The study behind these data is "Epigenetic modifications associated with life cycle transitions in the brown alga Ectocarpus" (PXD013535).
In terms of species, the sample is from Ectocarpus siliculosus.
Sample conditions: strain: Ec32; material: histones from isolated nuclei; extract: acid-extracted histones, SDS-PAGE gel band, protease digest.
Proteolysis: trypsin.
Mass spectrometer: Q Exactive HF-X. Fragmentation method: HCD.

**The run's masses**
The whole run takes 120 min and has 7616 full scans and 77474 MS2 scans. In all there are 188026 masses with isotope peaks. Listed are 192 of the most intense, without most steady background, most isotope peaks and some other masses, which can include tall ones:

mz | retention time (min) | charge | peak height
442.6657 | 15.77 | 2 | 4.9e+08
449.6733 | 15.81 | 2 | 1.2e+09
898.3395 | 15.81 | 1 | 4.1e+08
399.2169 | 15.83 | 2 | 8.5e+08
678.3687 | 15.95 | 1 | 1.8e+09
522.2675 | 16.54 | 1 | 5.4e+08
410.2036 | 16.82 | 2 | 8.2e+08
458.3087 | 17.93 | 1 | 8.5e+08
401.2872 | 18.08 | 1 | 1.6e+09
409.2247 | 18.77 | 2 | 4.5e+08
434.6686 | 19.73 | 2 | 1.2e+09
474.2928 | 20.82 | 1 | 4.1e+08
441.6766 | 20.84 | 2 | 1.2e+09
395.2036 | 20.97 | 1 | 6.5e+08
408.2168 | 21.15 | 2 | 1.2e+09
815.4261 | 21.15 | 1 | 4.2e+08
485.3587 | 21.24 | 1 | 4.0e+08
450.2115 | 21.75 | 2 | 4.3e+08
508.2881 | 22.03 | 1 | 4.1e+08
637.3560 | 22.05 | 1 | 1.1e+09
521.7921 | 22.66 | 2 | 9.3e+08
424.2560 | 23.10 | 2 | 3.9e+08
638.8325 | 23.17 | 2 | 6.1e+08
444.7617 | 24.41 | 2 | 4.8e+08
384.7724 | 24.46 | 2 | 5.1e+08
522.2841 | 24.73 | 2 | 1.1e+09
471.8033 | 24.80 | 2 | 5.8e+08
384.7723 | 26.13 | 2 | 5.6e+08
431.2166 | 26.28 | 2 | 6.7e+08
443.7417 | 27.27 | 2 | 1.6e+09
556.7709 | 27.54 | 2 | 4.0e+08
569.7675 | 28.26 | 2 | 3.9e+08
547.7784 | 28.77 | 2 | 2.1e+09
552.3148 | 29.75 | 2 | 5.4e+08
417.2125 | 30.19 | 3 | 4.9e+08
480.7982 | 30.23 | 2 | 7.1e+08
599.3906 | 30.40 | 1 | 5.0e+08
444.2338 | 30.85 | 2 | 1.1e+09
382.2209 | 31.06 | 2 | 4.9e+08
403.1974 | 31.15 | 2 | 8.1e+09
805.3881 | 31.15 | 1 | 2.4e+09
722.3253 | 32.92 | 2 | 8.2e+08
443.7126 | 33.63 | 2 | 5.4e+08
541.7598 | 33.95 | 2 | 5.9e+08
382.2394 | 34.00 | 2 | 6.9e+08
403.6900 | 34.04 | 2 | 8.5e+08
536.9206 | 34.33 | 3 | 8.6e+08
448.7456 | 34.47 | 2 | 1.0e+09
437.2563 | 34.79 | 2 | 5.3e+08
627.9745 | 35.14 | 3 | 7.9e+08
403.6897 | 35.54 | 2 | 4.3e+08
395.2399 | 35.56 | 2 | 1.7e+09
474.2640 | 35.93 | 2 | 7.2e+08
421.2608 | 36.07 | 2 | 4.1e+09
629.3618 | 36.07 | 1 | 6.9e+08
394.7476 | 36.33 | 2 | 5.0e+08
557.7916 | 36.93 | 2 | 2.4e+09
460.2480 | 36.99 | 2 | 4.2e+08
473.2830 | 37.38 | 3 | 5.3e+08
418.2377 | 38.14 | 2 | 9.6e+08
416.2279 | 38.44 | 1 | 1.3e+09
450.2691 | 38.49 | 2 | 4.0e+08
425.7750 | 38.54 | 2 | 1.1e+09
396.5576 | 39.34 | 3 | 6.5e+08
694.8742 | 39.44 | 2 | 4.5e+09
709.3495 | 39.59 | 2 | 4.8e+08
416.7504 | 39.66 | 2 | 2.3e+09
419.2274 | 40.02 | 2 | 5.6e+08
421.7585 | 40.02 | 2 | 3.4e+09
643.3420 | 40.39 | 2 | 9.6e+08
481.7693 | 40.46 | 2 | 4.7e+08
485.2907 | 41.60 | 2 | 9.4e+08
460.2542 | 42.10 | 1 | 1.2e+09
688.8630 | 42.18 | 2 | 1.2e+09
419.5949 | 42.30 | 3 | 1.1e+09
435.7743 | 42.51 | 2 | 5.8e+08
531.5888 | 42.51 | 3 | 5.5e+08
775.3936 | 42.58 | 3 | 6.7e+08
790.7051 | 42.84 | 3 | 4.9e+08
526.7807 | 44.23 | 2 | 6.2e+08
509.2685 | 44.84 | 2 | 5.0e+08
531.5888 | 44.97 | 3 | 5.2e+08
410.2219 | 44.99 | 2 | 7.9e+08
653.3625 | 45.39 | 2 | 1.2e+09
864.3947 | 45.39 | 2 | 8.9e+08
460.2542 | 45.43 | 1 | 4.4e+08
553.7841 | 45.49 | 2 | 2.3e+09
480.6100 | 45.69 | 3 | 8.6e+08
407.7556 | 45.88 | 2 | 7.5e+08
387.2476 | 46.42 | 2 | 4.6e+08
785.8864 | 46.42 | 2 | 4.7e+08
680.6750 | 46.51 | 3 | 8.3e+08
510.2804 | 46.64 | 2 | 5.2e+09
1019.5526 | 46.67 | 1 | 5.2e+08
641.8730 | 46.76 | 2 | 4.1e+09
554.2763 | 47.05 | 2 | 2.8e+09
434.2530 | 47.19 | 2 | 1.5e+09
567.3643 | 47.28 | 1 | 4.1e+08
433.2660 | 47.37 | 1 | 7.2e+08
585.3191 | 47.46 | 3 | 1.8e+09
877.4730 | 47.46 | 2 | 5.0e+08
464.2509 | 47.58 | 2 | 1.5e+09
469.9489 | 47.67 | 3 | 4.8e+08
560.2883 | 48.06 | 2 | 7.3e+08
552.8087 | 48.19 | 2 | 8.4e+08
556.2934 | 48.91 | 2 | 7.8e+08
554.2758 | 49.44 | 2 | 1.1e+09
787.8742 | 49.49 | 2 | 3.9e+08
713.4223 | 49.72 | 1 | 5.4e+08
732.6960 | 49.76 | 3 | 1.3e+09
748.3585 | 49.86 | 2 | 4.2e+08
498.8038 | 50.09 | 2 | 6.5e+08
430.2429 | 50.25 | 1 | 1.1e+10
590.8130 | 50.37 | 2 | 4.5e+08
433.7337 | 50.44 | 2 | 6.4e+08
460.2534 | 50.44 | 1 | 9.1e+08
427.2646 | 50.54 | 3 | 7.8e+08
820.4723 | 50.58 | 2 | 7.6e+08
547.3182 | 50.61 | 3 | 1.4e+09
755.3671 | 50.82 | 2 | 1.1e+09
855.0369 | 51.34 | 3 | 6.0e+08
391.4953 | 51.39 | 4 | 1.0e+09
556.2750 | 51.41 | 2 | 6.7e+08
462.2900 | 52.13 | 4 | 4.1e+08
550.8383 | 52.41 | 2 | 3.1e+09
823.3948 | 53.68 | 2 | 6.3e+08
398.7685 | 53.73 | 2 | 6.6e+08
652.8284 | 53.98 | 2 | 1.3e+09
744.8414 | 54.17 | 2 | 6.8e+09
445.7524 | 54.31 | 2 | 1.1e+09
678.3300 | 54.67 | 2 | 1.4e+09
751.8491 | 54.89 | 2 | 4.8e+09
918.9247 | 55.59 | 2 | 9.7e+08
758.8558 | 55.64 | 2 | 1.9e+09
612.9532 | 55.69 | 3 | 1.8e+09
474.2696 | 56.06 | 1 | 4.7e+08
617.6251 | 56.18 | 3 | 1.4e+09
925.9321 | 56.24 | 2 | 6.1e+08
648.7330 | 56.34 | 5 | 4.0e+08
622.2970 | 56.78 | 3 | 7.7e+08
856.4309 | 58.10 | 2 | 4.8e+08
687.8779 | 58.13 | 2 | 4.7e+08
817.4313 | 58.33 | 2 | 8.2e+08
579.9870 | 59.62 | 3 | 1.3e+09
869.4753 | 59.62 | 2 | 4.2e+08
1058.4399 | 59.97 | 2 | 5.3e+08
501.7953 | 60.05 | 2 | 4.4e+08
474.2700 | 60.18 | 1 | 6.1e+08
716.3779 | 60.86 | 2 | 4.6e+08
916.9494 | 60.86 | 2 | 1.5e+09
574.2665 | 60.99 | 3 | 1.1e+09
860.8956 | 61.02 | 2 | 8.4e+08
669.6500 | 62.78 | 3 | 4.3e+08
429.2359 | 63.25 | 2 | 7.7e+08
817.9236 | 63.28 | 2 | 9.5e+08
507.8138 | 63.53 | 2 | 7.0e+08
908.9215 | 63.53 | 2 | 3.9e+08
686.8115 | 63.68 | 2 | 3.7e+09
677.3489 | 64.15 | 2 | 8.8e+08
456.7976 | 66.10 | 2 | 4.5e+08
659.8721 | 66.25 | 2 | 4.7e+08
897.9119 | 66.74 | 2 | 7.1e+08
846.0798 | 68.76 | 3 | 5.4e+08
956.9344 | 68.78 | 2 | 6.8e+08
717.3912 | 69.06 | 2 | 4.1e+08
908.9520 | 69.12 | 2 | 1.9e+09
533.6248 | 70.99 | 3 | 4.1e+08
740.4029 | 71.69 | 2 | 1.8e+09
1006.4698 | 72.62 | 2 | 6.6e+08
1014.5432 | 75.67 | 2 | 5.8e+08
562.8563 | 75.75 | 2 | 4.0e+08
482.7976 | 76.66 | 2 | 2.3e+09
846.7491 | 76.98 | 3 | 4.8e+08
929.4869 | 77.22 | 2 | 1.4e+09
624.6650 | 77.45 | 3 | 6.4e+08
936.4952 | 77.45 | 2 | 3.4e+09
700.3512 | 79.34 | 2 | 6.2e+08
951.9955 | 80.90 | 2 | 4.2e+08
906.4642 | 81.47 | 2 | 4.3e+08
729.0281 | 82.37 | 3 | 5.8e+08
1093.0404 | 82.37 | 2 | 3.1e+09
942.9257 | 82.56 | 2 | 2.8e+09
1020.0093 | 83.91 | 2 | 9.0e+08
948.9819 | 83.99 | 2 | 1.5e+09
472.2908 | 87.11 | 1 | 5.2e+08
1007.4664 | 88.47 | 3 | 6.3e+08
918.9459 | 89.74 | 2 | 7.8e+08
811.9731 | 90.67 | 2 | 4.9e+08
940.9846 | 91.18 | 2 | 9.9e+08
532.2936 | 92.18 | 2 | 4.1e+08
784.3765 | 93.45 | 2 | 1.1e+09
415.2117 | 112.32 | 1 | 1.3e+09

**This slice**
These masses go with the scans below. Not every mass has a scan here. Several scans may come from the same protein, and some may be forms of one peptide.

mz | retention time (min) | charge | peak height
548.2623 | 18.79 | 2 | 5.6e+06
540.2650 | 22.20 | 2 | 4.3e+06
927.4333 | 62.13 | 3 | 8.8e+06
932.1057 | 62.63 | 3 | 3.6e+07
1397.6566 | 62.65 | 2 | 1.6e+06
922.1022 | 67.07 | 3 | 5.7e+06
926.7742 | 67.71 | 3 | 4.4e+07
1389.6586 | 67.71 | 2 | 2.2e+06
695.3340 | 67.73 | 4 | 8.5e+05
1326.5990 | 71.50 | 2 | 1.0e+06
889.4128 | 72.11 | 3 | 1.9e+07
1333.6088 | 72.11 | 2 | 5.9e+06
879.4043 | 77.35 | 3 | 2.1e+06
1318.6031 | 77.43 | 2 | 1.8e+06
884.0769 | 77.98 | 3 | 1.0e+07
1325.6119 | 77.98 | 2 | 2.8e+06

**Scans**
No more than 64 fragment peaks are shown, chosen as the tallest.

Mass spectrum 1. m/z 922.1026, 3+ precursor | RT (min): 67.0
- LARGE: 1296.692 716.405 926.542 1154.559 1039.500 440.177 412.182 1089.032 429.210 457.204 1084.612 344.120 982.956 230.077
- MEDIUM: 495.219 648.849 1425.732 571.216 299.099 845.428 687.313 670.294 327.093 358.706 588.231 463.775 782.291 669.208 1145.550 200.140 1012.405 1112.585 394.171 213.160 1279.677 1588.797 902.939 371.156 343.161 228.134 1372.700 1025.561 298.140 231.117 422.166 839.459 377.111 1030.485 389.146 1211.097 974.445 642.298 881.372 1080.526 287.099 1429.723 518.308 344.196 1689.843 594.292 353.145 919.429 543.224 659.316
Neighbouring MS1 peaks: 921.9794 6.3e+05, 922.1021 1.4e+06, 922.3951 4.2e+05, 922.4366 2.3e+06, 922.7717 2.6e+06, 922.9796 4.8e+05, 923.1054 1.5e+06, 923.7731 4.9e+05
Ions assigned: 518.308: y4, 716.405: y6, 358.706: y6²⁺, 926.542: y8, 463.775: y8²⁺, 1084.612: y10, 1296.692: y12, 648.849: y12²⁺, 1425.732: y13, 1588.797: y14, 1689.843: y15, 845.428: y15²⁺, 902.939: y16²⁺, 982.956: y17²⁺, 1039.500: y18²⁺, 1089.032: y19²⁺, 1154.559: y20²⁺, 1211.097: y21²⁺, 230.077: b3, 344.120: b4, 457.204: b5, 687.313: b7, 974.445: y17-NH3²⁺, 1030.485: y18-H2O²⁺, 1080.526: y19-NH3²⁺, 1145.550: y20-H2O²⁺, 327.093: b4-NH3, 440.177: b5-NH3, 571.216: b6-NH3, 429.210: a5, 659.316: a7, 200.140: int(NI-CO), 213.160: int(VL), 228.134: int(NI), 231.117: int(MV), 287.099: int(GDN), 343.161: int(DNI), 371.156: int(PDGT), 377.111: int(C(+57.02)DT), 389.146: int(LC(+57.02)D)
Best hit: GGDNIMVLC(+57.02)DTYEPDGTPLPTNTRK [confident, 99%]

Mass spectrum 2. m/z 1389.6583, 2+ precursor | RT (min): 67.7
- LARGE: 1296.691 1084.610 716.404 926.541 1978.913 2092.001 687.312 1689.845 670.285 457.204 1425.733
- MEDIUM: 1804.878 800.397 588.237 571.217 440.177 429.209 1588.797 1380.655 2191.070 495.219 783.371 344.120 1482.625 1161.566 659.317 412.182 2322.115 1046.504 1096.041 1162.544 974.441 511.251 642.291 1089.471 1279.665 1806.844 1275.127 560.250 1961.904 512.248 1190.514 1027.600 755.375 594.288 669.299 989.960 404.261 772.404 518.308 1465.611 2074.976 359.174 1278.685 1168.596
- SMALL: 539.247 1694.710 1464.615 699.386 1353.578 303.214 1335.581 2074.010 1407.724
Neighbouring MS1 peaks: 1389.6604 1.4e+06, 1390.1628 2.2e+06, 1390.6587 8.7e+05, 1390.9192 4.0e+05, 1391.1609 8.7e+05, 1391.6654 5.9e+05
Relative to scan 1, this peptide measures about 14.02 Da heavier. The peaks in common include scan 1's y4, y6, y8, y10, y12, y13, y14 and y15. Shifted by that mass, divided by the ion's charge: scan 1's y17²⁺ to 989.960, y18²⁺ to 1046.504, y19²⁺ to 1096.041, y20²⁺ to 1161.566.
Ions assigned: 303.214: y2, 404.261: y3, 518.308: y4, 716.404: y6, 926.541: y8, 1084.610: y10, 1296.691: y12, 1425.733: y13, 1588.797: y14, 1689.845: y15, 1804.878: y16, 1978.913: y17, 989.960: y17²⁺, 2092.001: y18, 1046.504: y18²⁺, 2191.070: y19, 1096.041: y19²⁺, 2322.115: y20, 1161.566: y20²⁺, 1275.127: y22²⁺, 344.120: b4, 457.204: b5, 687.312: b7, 800.397: b8, 974.441: b9, 1089.471: b10, 1190.514: b11, 1353.578: b12, 1482.625: b13, 1694.710: b15, 1278.685: y12-H2O, 1279.665: y12-NH3, 1407.724: y13-H2O, 1961.904: y17-NH3, 2074.976: y18-NH3, 440.177: b5-NH3, 571.217: b6-NH3, 669.299: b7-H2O, 670.285: b7-NH3, 783.371: b8-NH3, 1335.581: b12-H2O, 1464.615: b13-H2O, 429.209: a5, 659.317: a7, 772.404: a8, 1380.655: precursor-H2O²⁺, 359.174: int(NIM), 1465.611: b13-H2O+i
Best hit: GGDNIMVLC(+71.04)DTYEPDGTPLPTNTRK [fairly confident, 90%]

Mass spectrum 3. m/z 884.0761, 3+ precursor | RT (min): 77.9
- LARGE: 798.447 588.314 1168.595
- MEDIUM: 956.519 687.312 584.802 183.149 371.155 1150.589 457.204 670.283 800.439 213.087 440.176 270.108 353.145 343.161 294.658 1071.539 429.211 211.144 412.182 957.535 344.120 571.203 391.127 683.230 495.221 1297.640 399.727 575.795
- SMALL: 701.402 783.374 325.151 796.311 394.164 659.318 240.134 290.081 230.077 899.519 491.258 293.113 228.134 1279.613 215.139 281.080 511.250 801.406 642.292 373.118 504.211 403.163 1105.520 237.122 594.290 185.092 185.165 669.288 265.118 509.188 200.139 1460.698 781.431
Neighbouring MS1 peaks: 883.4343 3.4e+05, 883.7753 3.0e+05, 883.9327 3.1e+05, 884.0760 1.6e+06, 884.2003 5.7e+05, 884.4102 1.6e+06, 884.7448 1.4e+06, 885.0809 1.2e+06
Relative to scan 2, the neutral mass is about 128.10 Da lighter. The peaks in common include that scan's b4, b5 and b7. Shifted by that mass: that scan's y6 to 588.314 (y5 here), y8 to 798.447 (y7 here), y10 to 956.519 (y9 here), y12 to 1168.595 (y11 here), y13 to 1297.640 (y12 here).
Ions assigned: 491.258: y4, 588.314: y5, 294.658: y5²⁺, 798.447: y7, 399.727: y7²⁺, 956.519: y9, 1071.539: y10, 1168.595: y11, 584.802: y11²⁺, 1297.640: y12, 1460.698: y13, 230.077: b3, 344.120: b4, 457.204: b5, 687.312: b7, 1150.589: y11-H2O, 575.795: y11-H2O²⁺, 440.176: b5-NH3, 670.283: b7-NH3, 783.374: b8-NH3, 429.211: a5, 659.318: a7, 183.149: int(PL-CO), 185.092: int(PD-CO), 200.139: int(NI-CO), 211.144: int(PL), 213.087: int(PD), 228.134: int(NI), 237.122: int(TY-CO), 265.118: int(TY), 270.108: int(PDG), 290.081: int(C(+71.04)D), 293.113: int(YE), 343.161: int(DNI), 371.155: int(PDGT), 373.118: int(C(+71.04)DT-H2O), 391.127: int(C(+71.04)DT), 394.164: int(TYE), 403.163: int(LC(+71.04)D), 504.211: int(LC(+71.04)DT), 509.188: int(DTYE)
Best hit: GGDNIMVLC(+71.04)DTYEPDGTPLPTNTR [leaning, 70%] or anything else [doubtful, 30%]

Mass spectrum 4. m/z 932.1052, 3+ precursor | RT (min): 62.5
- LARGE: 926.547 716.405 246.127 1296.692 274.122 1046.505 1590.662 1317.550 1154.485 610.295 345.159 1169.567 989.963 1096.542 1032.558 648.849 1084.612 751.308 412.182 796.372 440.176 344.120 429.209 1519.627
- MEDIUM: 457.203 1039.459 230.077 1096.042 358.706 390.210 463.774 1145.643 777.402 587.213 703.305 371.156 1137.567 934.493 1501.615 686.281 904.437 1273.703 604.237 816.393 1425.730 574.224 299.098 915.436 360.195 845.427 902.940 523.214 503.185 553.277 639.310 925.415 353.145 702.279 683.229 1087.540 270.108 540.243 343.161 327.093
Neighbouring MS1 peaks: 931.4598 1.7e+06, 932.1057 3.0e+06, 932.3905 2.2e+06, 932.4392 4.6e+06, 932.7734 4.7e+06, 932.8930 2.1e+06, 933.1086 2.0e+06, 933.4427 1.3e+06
Compared with scan 2, the neutral mass is about 15.99 Da heavier. Recurring here: that scan's y6, y8, y10, y12, y13, y17²⁺, y18²⁺ and y19²⁺. Moved by the same mass, divided by the ion's charge: scan 2's b7 to 703.305, b8 to 816.393, y20²⁺ to 1169.567.
Ions assigned: 716.405: y6, 358.706: y6²⁺, 926.547: y8, 463.774: y8²⁺, 1084.612: y10, 1296.692: y12, 648.849: y12²⁺, 1425.730: y13, 845.427: y15²⁺, 902.940: y16²⁺, 989.963: y17²⁺, 1046.505: y18²⁺, 1096.042: y19²⁺, 1169.567: y20²⁺, 230.077: b3, 344.120: b4, 457.203: b5, 604.237: b6, 703.305: b7, 816.393: b8, 327.093: b4-NH3, 440.176: b5-NH3, 540.243: b6-CH4SO, 587.213: b6-NH3, 639.310: b7-CH4SO, 686.281: b7-NH3, 429.209: a5, 270.108: int(PDG), 343.161: int(DNI), 360.195: int(IM(+15.99)V), 371.156: int(PDGT), 1096.542: y19²⁺+i
Best hit: GGDNIM(+15.99)VLC(+71.04)DTYEPDGTPLPTNTRK [fairly confident, 90%]

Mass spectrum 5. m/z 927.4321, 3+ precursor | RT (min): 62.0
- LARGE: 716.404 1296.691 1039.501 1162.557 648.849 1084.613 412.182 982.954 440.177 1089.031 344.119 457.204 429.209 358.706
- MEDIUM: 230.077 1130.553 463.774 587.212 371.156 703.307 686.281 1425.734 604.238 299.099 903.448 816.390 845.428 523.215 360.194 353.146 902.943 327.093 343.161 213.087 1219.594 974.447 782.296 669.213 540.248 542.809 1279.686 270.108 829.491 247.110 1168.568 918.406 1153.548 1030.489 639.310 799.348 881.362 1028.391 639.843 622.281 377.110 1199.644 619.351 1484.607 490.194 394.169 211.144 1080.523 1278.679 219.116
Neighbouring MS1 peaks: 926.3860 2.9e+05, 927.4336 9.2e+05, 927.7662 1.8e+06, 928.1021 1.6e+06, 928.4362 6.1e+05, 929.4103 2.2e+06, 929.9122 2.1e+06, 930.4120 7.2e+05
Compared with scan 4, the neutral mass is about 14.02 Da lighter. Shared peaks include scan 4's y6²⁺, y8²⁺, y10, y12, y12²⁺, y13, y15²⁺ and y16²⁺. Moved by the same mass, divided by the ion's charge: scan 4's y17²⁺ to 982.954, y18²⁺ to 1039.501, y19²⁺ to 1089.031, y20²⁺ to 1162.557.
Ions assigned: 619.351: y5, 716.404: y6, 358.706: y6²⁺, 829.491: y7, 463.774: y8²⁺, 1084.613: y10, 542.809: y10²⁺, 1199.644: y11, 1296.691: y12, 648.849: y12²⁺, 1425.734: y13, 845.428: y15²⁺, 902.943: y16²⁺, 982.954: y17²⁺, 1039.501: y18²⁺, 1089.031: y19²⁺, 1162.557: y20²⁺, 230.077: b3, 344.119: b4, 457.204: b5, 604.238: b6, 703.307: b7, 816.390: b8, 1484.607: b13, 1278.679: y12-H2O, 639.843: y12-H2O²⁺, 974.447: y17-NH3²⁺, 1030.489: y18-H2O²⁺, 1080.523: y19-NH3²⁺, 1130.553: y20-CH4SO²⁺, 1153.548: y20-H2O²⁺, 327.093: b4-NH3, 440.177: b5-NH3, 587.212: b6-NH3, 639.310: b7-CH4SO, 686.281: b7-NH3, 429.209: a5, 211.144: int(PL), 213.087: int(PD), 219.116: int(M(+15.99)V-CO), 247.110: int(M(+15.99)V), 270.108: int(PDG), 343.161: int(DNI), 360.194: int(IM(+15.99)V), 371.156: int(PDGT), 377.110: int(C(+57.02)DT), 490.194: int(DNIM(+15.99)), 903.448: y16²⁺+i, 1279.686: y12-H2O+i
Best hit: GGDNIM(+15.99)VLC(+57.02)DTYEPDGTPLPTNTRK [confident, 99%]

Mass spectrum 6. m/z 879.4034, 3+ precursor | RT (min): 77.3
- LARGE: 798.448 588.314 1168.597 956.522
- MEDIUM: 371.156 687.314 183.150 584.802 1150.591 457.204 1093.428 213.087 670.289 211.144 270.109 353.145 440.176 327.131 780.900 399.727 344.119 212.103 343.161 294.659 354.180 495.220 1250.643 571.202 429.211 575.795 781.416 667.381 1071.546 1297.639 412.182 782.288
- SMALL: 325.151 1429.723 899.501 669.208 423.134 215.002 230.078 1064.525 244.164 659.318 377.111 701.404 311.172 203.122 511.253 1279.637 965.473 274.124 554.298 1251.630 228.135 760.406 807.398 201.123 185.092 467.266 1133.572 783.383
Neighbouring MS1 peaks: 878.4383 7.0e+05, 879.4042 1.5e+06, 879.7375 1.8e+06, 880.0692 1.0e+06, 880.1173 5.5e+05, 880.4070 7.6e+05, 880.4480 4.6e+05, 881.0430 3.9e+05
Against scan 1, this peptide measures about 128.10 Da lighter. The peaks in common include scan 1's b3, b4, b5 and b7. Shifted by that mass, divided by the ion's charge: that scan's y6 to 588.314 (y5 here), y6²⁺ to 294.659 (y5²⁺ here), y8 to 798.448 (y7 here), y8²⁺ to 399.727 (y7²⁺ here), y10 to 956.522 (y9 here).
Ions assigned: 588.314: y5, 294.659: y5²⁺, 798.448: y7, 399.727: y7²⁺, 899.501: y8, 956.522: y9, 1071.546: y10, 1168.597: y11, 584.802: y11²⁺, 1297.639: y12, 230.078: b3, 344.119: b4, 457.204: b5, 687.314: b7, 781.416: y7-NH3, 1150.591: y11-H2O, 575.795: y11-H2O²⁺, 1279.637: y12-H2O, 440.176: b5-NH3, 670.289: b7-NH3, 429.211: a5, 659.318: a7, 183.150: int(PL-CO), 185.092: int(PD-CO), 211.144: int(PL), 213.087: int(PD), 228.135: int(NI), 270.109: int(PDG), 274.124: int(LC(+57.02)), 343.161: int(DNI), 371.156: int(PDGT), 377.111: int(C(+57.02)DT)
Best hit: GGDNIMVLC(+57.02)DTYEPDGTPLPTNTR [confident, 99%]

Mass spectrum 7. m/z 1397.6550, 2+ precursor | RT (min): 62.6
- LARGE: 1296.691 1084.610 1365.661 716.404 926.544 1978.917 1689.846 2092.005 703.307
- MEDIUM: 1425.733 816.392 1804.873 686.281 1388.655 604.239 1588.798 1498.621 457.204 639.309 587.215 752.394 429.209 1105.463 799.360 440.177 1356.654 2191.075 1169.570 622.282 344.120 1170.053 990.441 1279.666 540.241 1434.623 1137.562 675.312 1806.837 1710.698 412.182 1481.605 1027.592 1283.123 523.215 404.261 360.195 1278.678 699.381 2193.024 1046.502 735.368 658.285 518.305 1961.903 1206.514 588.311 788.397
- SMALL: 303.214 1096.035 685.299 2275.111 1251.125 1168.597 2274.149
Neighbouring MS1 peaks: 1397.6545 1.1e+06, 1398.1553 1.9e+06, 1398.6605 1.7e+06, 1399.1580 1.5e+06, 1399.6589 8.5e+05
The same neutral mass as scan 4, in a different charge state and at about the same time. Recurring here: scan 4's b8, y6, y8, y10, y12, y13, y18²⁺ and y19²⁺.
Ions assigned: 303.214: y2, 404.261: y3, 518.305: y4, 716.404: y6, 926.544: y8, 1027.592: y9, 1084.610: y10, 1296.691: y12, 1425.733: y13, 1588.798: y14, 1689.846: y15, 1804.873: y16, 1978.917: y17, 2092.005: y18, 1046.502: y18²⁺, 2191.075: y19, 1096.035: y19²⁺, 1283.123: y22²⁺, 344.120: b4, 457.204: b5, 604.239: b6, 703.307: b7, 816.392: b8, 990.441: b9, 1105.463: b10, 1206.514: b11, 1498.621: b13, 1710.698: b15, 699.381: y6-NH3, 1278.678: y12-H2O, 1279.666: y12-NH3, 1961.903: y17-NH3, 1251.125: y22-CH4SO²⁺, 440.177: b5-NH3, 540.241: b6-CH4SO, 587.215: b6-NH3, 639.309: b7-CH4SO, 685.299: b7-H2O, 686.281: b7-NH3, 752.394: b8-CH4SO, 799.360: b8-NH3, 1434.623: b13-CH4SO, 1481.605: b13-NH3, 429.209: a5, 675.312: a7, 788.397: a8, 1365.661: precursor-CH4SO²⁺, 1388.655: precursor-H2O²⁺, 360.195: int(IM(+15.99)V)
Best hit: GGDNIM(+15.99)VLC(+71.04)DTYEPDGTPLPTNTRK [fairly confident, 90%]

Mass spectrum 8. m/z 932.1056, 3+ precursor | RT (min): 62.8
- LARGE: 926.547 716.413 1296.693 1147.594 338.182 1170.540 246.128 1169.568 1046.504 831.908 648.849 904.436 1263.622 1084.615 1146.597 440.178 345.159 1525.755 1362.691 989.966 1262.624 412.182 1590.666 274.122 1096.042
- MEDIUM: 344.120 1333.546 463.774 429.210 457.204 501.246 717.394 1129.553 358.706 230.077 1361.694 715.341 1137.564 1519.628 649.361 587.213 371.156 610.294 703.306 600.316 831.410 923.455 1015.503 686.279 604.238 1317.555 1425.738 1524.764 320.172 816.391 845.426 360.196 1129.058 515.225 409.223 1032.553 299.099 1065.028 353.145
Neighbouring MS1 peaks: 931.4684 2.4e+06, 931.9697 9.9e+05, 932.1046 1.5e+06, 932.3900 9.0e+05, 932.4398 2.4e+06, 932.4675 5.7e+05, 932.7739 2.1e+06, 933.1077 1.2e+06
The same neutral mass as scan 7, in a different charge state and at about the same time. Recurring here: scan 7's b8, y6, y8, y10, y12, y13, y18²⁺ and y19²⁺.
Ions assigned: 716.413: y6, 358.706: y6²⁺, 926.547: y8, 463.774: y8²⁺, 1084.615: y10, 600.316: y11²⁺, 1296.693: y12, 648.849: y12²⁺, 1425.738: y13, 845.426: y15²⁺, 989.966: y17²⁺, 1046.504: y18²⁺, 1096.042: y19²⁺, 1169.568: y20²⁺, 230.077: b3, 344.120: b4, 457.204: b5, 604.238: b6, 703.306: b7, 816.391: b8, 1137.564: y20-CH4SO²⁺, 440.178: b5-NH3, 587.213: b6-NH3, 686.279: b7-NH3, 429.210: a5, 360.196: int(IM(+15.99)V), 371.156: int(PDGT)
Best hit: GGDNIM(+15.99)VLC(+71.04)DTYEPDGTPLPTNTRK [leaning, 75%] or anything else [doubtful, 25%]

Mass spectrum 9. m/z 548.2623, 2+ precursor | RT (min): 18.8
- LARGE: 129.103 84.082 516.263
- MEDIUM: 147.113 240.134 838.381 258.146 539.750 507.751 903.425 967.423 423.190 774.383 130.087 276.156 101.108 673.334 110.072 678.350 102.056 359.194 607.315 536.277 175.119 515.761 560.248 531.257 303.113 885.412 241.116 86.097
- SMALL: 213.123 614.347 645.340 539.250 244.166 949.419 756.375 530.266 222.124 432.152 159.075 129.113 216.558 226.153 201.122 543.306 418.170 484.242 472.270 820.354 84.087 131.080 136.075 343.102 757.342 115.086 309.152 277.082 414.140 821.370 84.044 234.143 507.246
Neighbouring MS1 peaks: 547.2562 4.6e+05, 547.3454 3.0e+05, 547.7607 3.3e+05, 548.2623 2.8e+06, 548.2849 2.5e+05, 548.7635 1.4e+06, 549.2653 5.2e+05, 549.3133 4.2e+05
Ions assigned: 147.113: y1, 276.156: y2, 423.190: y3, 536.277: y4, 607.315: y5, 678.350: y6, 838.381: y7, 967.423: y8, 258.146: b2, 418.170: b3, 560.248: b5, 673.334: b6, 949.419: b8, 129.103: y1-H2O, 130.087: y1-NH3, 359.194: y3-CH4SO, 614.347: y6-CH4SO, 774.383: y7-CH4SO, 903.425: y8-CH4SO, 240.134: b2-H2O, 241.116: b2-NH3, 756.375: b7-CH4SO, 885.412: b8-CH4SO, 101.108: a1, 645.340: a6, 516.263: precursor-CH4SO²⁺, 539.250: precursor-H2O²⁺, 539.750: precursor-NH3²⁺, 303.113: int(C(+57.02)AA), 432.152: int(EC(+57.02)AA), 84.044: Imm-E-H2O, 84.082: Imm-K-NH3, 86.097: Imm-L/I, 102.056: Imm-E
Best hit: KEC(+57.02)AAIM(+15.99)EK [confident, 99%]

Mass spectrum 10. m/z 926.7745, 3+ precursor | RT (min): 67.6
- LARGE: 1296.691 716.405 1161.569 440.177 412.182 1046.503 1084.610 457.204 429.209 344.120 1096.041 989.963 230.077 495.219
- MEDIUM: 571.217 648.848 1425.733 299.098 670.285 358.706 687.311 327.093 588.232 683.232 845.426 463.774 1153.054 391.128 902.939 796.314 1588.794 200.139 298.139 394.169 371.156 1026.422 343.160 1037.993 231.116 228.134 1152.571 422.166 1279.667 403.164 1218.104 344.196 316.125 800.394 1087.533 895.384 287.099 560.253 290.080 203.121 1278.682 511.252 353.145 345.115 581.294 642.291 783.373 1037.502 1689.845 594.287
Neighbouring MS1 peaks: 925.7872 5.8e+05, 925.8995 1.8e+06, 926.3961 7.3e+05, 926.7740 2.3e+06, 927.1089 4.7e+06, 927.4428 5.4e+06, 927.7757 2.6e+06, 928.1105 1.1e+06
Same neutral mass as scan 2, at another charge and at about the same time. Shared peaks include scan 2's y12, y13, y14, y15, y17²⁺, y18²⁺, y19²⁺ and y20²⁺.
Ions assigned: 716.405: y6, 358.706: y6²⁺, 463.774: y8²⁺, 1084.610: y10, 1296.691: y12, 648.848: y12²⁺, 1425.733: y13, 1588.794: y14, 1689.845: y15, 845.426: y15²⁺, 902.939: y16²⁺, 989.963: y17²⁺, 1046.503: y18²⁺, 1096.041: y19²⁺, 1161.569: y20²⁺, 1218.104: y21²⁺, 230.077: b3, 344.120: b4, 457.204: b5, 687.311: b7, 800.394: b8, 1278.682: y12-H2O, 1279.667: y12-NH3, 1037.502: y18-H2O²⁺, 1037.993: y18-NH3²⁺, 1087.533: y19-NH3²⁺, 1153.054: y20-NH3²⁺, 327.093: b4-NH3, 440.177: b5-NH3, 571.217: b6-NH3, 670.285: b7-NH3, 783.373: b8-NH3, 316.125: a4, 429.209: a5, 200.139: int(NI-CO), 203.121: int(MV-CO), 228.134: int(NI), 231.116: int(MV), 287.099: int(GDN), 290.080: int(C(+71.04)D), 343.160: int(DNI), 371.156: int(PDGT), 391.128: int(C(+71.04)DT), 403.164: int(LC(+71.04)D), 581.294: int(PDGTPL)
Best hit: GGDNIMVLC(+71.04)DTYEPDGTPLPTNTRK [fairly confident, 90%]

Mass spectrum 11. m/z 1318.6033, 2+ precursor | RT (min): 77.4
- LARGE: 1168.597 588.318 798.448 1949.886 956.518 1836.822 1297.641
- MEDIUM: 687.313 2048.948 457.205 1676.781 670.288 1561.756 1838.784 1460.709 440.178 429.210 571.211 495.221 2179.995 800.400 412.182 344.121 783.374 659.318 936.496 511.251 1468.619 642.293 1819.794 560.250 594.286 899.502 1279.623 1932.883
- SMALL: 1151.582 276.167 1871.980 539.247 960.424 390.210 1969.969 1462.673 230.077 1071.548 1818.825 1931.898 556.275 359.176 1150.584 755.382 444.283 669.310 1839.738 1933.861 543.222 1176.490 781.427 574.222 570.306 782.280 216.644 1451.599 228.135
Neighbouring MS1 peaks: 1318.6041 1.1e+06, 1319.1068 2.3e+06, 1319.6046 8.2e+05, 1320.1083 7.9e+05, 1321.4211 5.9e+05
The same neutral mass as scan 6, in a different charge state and at about the same time. Shared peaks include that scan's b7, y5, y7, y8, y9, y10, y11 and y12.
Ions assigned: 276.167: y2, 390.210: y3, 588.318: y5, 798.448: y7, 899.502: y8, 956.518: y9, 1071.548: y10, 1168.597: y11, 1297.641: y12, 1460.709: y13, 1561.756: y14, 1676.781: y15, 1836.822: y16, 1949.886: y17, 2048.948: y18, 2179.995: y19, 230.077: b3, 344.121: b4, 457.205: b5, 687.313: b7, 800.400: b8, 960.424: b9, 1176.490: b11, 1468.619: b13, 1838.784: b17, 570.306: y5-H2O, 781.427: y7-NH3, 1150.584: y11-H2O, 1151.582: y11-NH3, 1279.623: y12-H2O, 1818.825: y16-H2O, 1819.794: y16-NH3, 1931.898: y17-H2O, 1932.883: y17-NH3, 440.178: b5-NH3, 571.211: b6-NH3, 669.310: b7-H2O, 670.288: b7-NH3, 783.374: b8-NH3, 1451.599: b13-NH3, 429.210: a5, 659.318: a7, 228.135: int(NI), 359.176: int(NIM)
Best hit: GGDNIMVLC(+57.02)DTYEPDGTPLPTNTR [confident, 99%]

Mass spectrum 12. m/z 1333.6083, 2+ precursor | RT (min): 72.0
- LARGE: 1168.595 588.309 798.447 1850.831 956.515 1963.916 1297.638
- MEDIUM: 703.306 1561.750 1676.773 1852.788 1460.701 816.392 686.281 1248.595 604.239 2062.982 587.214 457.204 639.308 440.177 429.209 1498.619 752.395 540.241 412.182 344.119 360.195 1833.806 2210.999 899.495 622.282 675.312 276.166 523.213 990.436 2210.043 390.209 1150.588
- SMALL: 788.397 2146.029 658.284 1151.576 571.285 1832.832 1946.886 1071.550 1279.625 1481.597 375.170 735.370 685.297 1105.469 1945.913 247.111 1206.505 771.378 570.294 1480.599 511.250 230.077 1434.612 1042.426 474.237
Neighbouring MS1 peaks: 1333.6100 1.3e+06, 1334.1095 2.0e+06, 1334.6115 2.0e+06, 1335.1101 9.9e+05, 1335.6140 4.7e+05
Relative to scan 4, the neutral mass is about 128.09 Da lighter. Recurring here: that scan's b3, b4, b5, b6, b7 and b8. Moved by the same mass: scan 4's y6 to 588.309 (y5 here), y8 to 798.447 (y7 here), y10 to 956.515 (y9 here), y12 to 1168.595 (y11 here), y13 to 1297.638 (y12 here).
Ions assigned: 276.166: y2, 390.209: y3, 588.309: y5, 798.447: y7, 899.495: y8, 956.515: y9, 1071.550: y10, 1168.595: y11, 1297.638: y12, 1460.701: y13, 1561.750: y14, 1676.773: y15, 1850.831: y16, 1963.916: y17, 2062.982: y18, 230.077: b3, 344.119: b4, 457.204: b5, 604.239: b6, 703.306: b7, 816.392: b8, 990.436: b9, 1105.469: b10, 1206.505: b11, 1498.619: b13, 570.294: y5-H2O, 571.285: y5-NH3, 1150.588: y11-H2O, 1151.576: y11-NH3, 1279.625: y12-H2O, 1833.806: y16-NH3, 1946.886: y17-NH3, 440.177: b5-NH3, 540.241: b6-CH4SO, 587.214: b6-NH3, 639.308: b7-CH4SO, 685.297: b7-H2O, 686.281: b7-NH3, 752.395: b8-CH4SO, 1434.612: b13-CH4SO, 1480.599: b13-H2O, 1481.597: b13-NH3, 429.209: a5, 675.312: a7, 788.397: a8, 247.111: int(M(+15.99)V), 360.195: int(IM(+15.99)V), 375.170: int(NIM(+15.99)), 474.237: int(NIM(+15.99)V)
Best hit: GGDNIM(+15.99)VLC(+71.04)DTYEPDGTPLPTNTR [fairly confident, 90%]

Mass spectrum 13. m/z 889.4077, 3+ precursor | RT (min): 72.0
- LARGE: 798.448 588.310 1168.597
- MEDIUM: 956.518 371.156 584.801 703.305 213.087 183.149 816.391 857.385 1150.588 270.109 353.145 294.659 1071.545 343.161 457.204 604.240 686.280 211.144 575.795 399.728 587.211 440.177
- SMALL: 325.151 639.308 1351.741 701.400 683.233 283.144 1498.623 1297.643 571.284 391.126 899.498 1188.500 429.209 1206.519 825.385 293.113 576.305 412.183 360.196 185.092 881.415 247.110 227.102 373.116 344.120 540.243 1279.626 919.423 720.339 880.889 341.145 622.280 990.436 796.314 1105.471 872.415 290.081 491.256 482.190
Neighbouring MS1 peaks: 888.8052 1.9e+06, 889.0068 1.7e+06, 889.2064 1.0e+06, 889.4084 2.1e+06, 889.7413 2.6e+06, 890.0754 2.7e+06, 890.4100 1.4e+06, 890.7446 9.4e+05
The same neutral mass as scan 12, at another charge and at about the same time. The peaks in common include scan 12's b13, y5, y7, y8, y9, y10, y11 and y12.
Ions assigned: 491.256: y4, 588.310: y5, 294.659: y5²⁺, 701.400: y6, 798.448: y7, 399.728: y7²⁺, 899.498: y8, 956.518: y9, 1071.545: y10, 1168.597: y11, 584.801: y11²⁺, 1297.643: y12, 344.120: b4, 457.204: b5, 604.240: b6, 703.305: b7, 816.391: b8, 990.436: b9, 1105.471: b10, 1206.519: b11, 1498.623: b13, 571.284: y5-NH3, 1150.588: y11-H2O, 575.795: y11-H2O²⁺, 1279.626: y12-H2O, 440.177: b5-NH3, 540.243: b6-CH4SO, 587.211: b6-NH3, 639.308: b7-CH4SO, 686.280: b7-NH3, 1188.500: b11-H2O, 429.209: a5, 183.149: int(PL-CO), 185.092: int(PD-CO), 211.144: int(PL), 213.087: int(PD), 227.102: int(EP), 247.110: int(M(+15.99)V), 270.109: int(PDG), 290.081: int(C(+71.04)D), 293.113: int(YE), 343.161: int(DNI), 360.196: int(IM(+15.99)V), 371.156: int(PDGT), 373.116: int(C(+71.04)DT-H2O), 391.126: int(C(+71.04)DT)
Best hit: GGDNIM(+15.99)VLC(+71.04)DTYEPDGTPLPTNTR [fairly confident, 90%]

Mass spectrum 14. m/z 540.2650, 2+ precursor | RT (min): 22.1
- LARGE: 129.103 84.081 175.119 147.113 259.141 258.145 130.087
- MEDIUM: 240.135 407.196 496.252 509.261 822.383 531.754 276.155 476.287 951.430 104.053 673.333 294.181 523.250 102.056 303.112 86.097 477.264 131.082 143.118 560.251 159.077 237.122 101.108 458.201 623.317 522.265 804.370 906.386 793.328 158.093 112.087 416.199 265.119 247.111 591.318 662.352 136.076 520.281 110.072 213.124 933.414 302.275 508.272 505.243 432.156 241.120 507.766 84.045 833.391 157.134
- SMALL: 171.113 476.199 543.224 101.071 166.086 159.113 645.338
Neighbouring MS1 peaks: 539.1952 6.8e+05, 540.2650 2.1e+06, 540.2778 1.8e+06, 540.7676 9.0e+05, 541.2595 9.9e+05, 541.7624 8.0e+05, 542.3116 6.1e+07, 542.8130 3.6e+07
Against scan 9, the neutral mass is about 15.99 Da lighter. Shared peaks include that scan's b2, b5, b6, y1 and y2. Shifted by that mass: scan 9's b8 to 933.414, y3 to 407.196, y4 to 520.281, y5 to 591.318, y6 to 662.352.
Ions assigned: 147.113: y1, 276.155: y2, 407.196: y3, 520.281: y4, 591.318: y5, 662.352: y6, 822.383: y7, 951.430: y8, 258.145: b2, 560.251: b5, 673.333: b6, 804.370: b7, 933.414: b8, 129.103: y1-H2O, 130.087: y1-NH3, 240.135: b2-H2O, 241.120: b2-NH3, 543.224: b5-NH3, 458.201: b8-H2O²⁺, 101.108: a1, 645.338: a6, 531.754: precursor-NH3²⁺, 303.112: int(C(+57.02)AA), 416.199: int(C(+57.02)AAI), 432.156: int(EC(+57.02)AA), 84.045: Imm-E-H2O, 84.081: Imm-K-NH3, 86.097: Imm-L/I, 102.056: Imm-E, 104.053: Imm-M
Best hit: KEC(+57.02)AAIMEK [confident, 99%]

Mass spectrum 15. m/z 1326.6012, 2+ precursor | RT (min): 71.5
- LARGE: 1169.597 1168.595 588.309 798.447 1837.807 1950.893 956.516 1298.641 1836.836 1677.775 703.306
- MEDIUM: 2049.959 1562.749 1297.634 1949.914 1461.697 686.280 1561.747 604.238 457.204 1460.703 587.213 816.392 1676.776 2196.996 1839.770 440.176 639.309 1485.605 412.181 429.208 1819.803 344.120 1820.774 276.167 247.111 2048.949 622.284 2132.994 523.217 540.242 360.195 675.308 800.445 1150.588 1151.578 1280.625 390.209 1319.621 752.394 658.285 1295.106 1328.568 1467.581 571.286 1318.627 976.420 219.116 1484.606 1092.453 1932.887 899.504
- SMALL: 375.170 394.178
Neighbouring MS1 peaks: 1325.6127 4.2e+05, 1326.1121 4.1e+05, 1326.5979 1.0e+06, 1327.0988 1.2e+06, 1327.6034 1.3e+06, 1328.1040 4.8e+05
Against scan 13, this peptide measures about 14.01 Da lighter. Recurring here: that scan's b6, b7, b8, y5, y7, y9, y11 and y12. Shifted by that mass: scan 13's b9 to 976.420, b13 to 1484.606.
Ions assigned: 276.167: y2, 390.209: y3, 588.309: y5, 798.447: y7, 956.516: y9, 1168.595: y11, 1297.634: y12, 1460.703: y13, 1561.747: y14, 1676.776: y15, 2048.949: y18, 344.120: b4, 457.204: b5, 604.238: b6, 703.306: b7, 816.392: b8, 976.420: b9, 1484.606: b13, 571.286: y5-NH3, 1150.588: y11-H2O, 1151.578: y11-NH3, 440.176: b5-NH3, 540.242: b6-CH4SO, 587.213: b6-NH3, 639.309: b7-CH4SO, 686.280: b7-NH3, 752.394: b8-CH4SO, 1467.581: b13-NH3, 429.208: a5, 675.308: a7, 219.116: int(M(+15.99)V-CO), 247.111: int(M(+15.99)V), 360.195: int(IM(+15.99)V), 375.170: int(NIM(+15.99)), 1169.597: y11+i, 1298.641: y12+i, 1461.697: y13+i, 1562.749: y14+i, 1677.775: y15+i
Best hit: GGDNIM(+15.99)VLC(+57.02)DTYEPDGTPLPTNTR [confident, 99%]

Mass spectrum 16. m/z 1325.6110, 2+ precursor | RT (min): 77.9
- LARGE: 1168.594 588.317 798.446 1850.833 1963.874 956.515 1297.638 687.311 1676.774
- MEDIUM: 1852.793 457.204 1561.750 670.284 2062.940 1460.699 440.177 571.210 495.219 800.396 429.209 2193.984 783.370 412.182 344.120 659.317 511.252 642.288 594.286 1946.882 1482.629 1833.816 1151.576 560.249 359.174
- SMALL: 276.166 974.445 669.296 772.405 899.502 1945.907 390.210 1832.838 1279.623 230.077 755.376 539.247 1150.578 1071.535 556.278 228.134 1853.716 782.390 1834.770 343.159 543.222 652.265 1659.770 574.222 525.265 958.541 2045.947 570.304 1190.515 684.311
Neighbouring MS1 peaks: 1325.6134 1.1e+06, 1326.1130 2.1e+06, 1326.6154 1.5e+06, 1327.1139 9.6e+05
Relative to scan 11, the neutral mass is about 14.02 Da heavier. The peaks in common include scan 11's y8, y9, y10, y11, y12, y13, y14 and y15. Moved by the same mass: that scan's b9 to 974.445, b11 to 1190.515, b13 to 1482.629, y16 to 1850.833.
Ions assigned: 276.166: y2, 390.210: y3, 588.317: y5, 798.446: y7, 899.502: y8, 956.515: y9, 1071.535: y10, 1168.594: y11, 1297.638: y12, 1460.699: y13, 1561.750: y14, 1676.774: y15, 1850.833: y16, 230.077: b3, 344.120: b4, 457.204: b5, 687.311: b7, 800.396: b8, 974.445: b9, 1190.515: b11, 1482.629: b13, 570.304: y5-H2O, 1150.578: y11-H2O, 1151.576: y11-NH3, 1279.623: y12-H2O, 1945.907: y17-H2O, 1946.882: y17-NH3, 2045.947: y18-NH3, 440.177: b5-NH3, 571.210: b6-NH3, 669.296: b7-H2O, 670.284: b7-NH3, 782.390: b8-H2O, 783.370: b8-NH3, 1834.770: b17-H2O, 429.209: a5, 659.317: a7, 772.405: a8, 228.134: int(NI), 343.159: int(DNI), 359.174: int(NIM)
Best hit: GGDNIMVLC(+71.04)DTYEPDGTPLPTNTR [fairly confident, 90%]

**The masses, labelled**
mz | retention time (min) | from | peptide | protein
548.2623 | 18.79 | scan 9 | KEC(+57.02)AAIM(+15.99)EK | Glutamine synthetase (D7FPA6)
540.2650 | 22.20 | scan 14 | KEC(+57.02)AAIMEK | Glutamine synthetase (D7FPA6)
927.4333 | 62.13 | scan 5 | GGDNIM(+15.99)VLC(+57.02)DTYEPDGTPLPTNTRK | Glutamine synthetase (D7FPA6)
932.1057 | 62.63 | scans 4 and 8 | GGDNIM(+15.99)VLC(+71.04)DTYEPDGTPLPTNTRK | Glutamine synthetase (D7FPA6)
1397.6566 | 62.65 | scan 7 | GGDNIM(+15.99)VLC(+71.04)DTYEPDGTPLPTNTRK | Glutamine synthetase (D7FPA6)
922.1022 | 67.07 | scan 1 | GGDNIMVLC(+57.02)DTYEPDGTPLPTNTRK | Glutamine synthetase (D7FPA6)
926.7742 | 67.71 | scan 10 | GGDNIMVLC(+71.04)DTYEPDGTPLPTNTRK | Glutamine synthetase (D7FPA6)
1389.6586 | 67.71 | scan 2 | GGDNIMVLC(+71.04)DTYEPDGTPLPTNTRK | Glutamine synthetase (D7FPA6)
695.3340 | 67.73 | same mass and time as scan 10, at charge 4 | GGDNIMVLC(+71.04)DTYEPDGTPLPTNTRK | Glutamine synthetase (D7FPA6)
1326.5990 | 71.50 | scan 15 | GGDNIM(+15.99)VLC(+57.02)DTYEPDGTPLPTNTR | Glutamine synthetase (D7FPA6)
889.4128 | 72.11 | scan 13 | GGDNIM(+15.99)VLC(+71.04)DTYEPDGTPLPTNTR | Glutamine synthetase (D7FPA6)
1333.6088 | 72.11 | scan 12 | GGDNIM(+15.99)VLC(+71.04)DTYEPDGTPLPTNTR | Glutamine synthetase (D7FPA6)
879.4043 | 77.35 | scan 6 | GGDNIMVLC(+57.02)DTYEPDGTPLPTNTR | Glutamine synthetase (D7FPA6)
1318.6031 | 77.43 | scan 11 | GGDNIMVLC(+57.02)DTYEPDGTPLPTNTR | Glutamine synthetase (D7FPA6)
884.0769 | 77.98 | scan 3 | GGDNIMVLC(+71.04)DTYEPDGTPLPTNTR (uncertain) | Glutamine synthetase (D7FPA6), if the peptide is right
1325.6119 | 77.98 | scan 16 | GGDNIMVLC(+71.04)DTYEPDGTPLPTNTR | Glutamine synthetase (D7FPA6)

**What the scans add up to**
- Scans 1, 2, 4, 5, 6, 7, 9, 10, 11, 12, 13, 14, 15 and 16: 3 peptides of Glutamine synthetase (Esi_0188_0004, D7FPA6). These scans cover residues 96-128 of its 363 residues. Scans 3 and 8 may belong here too.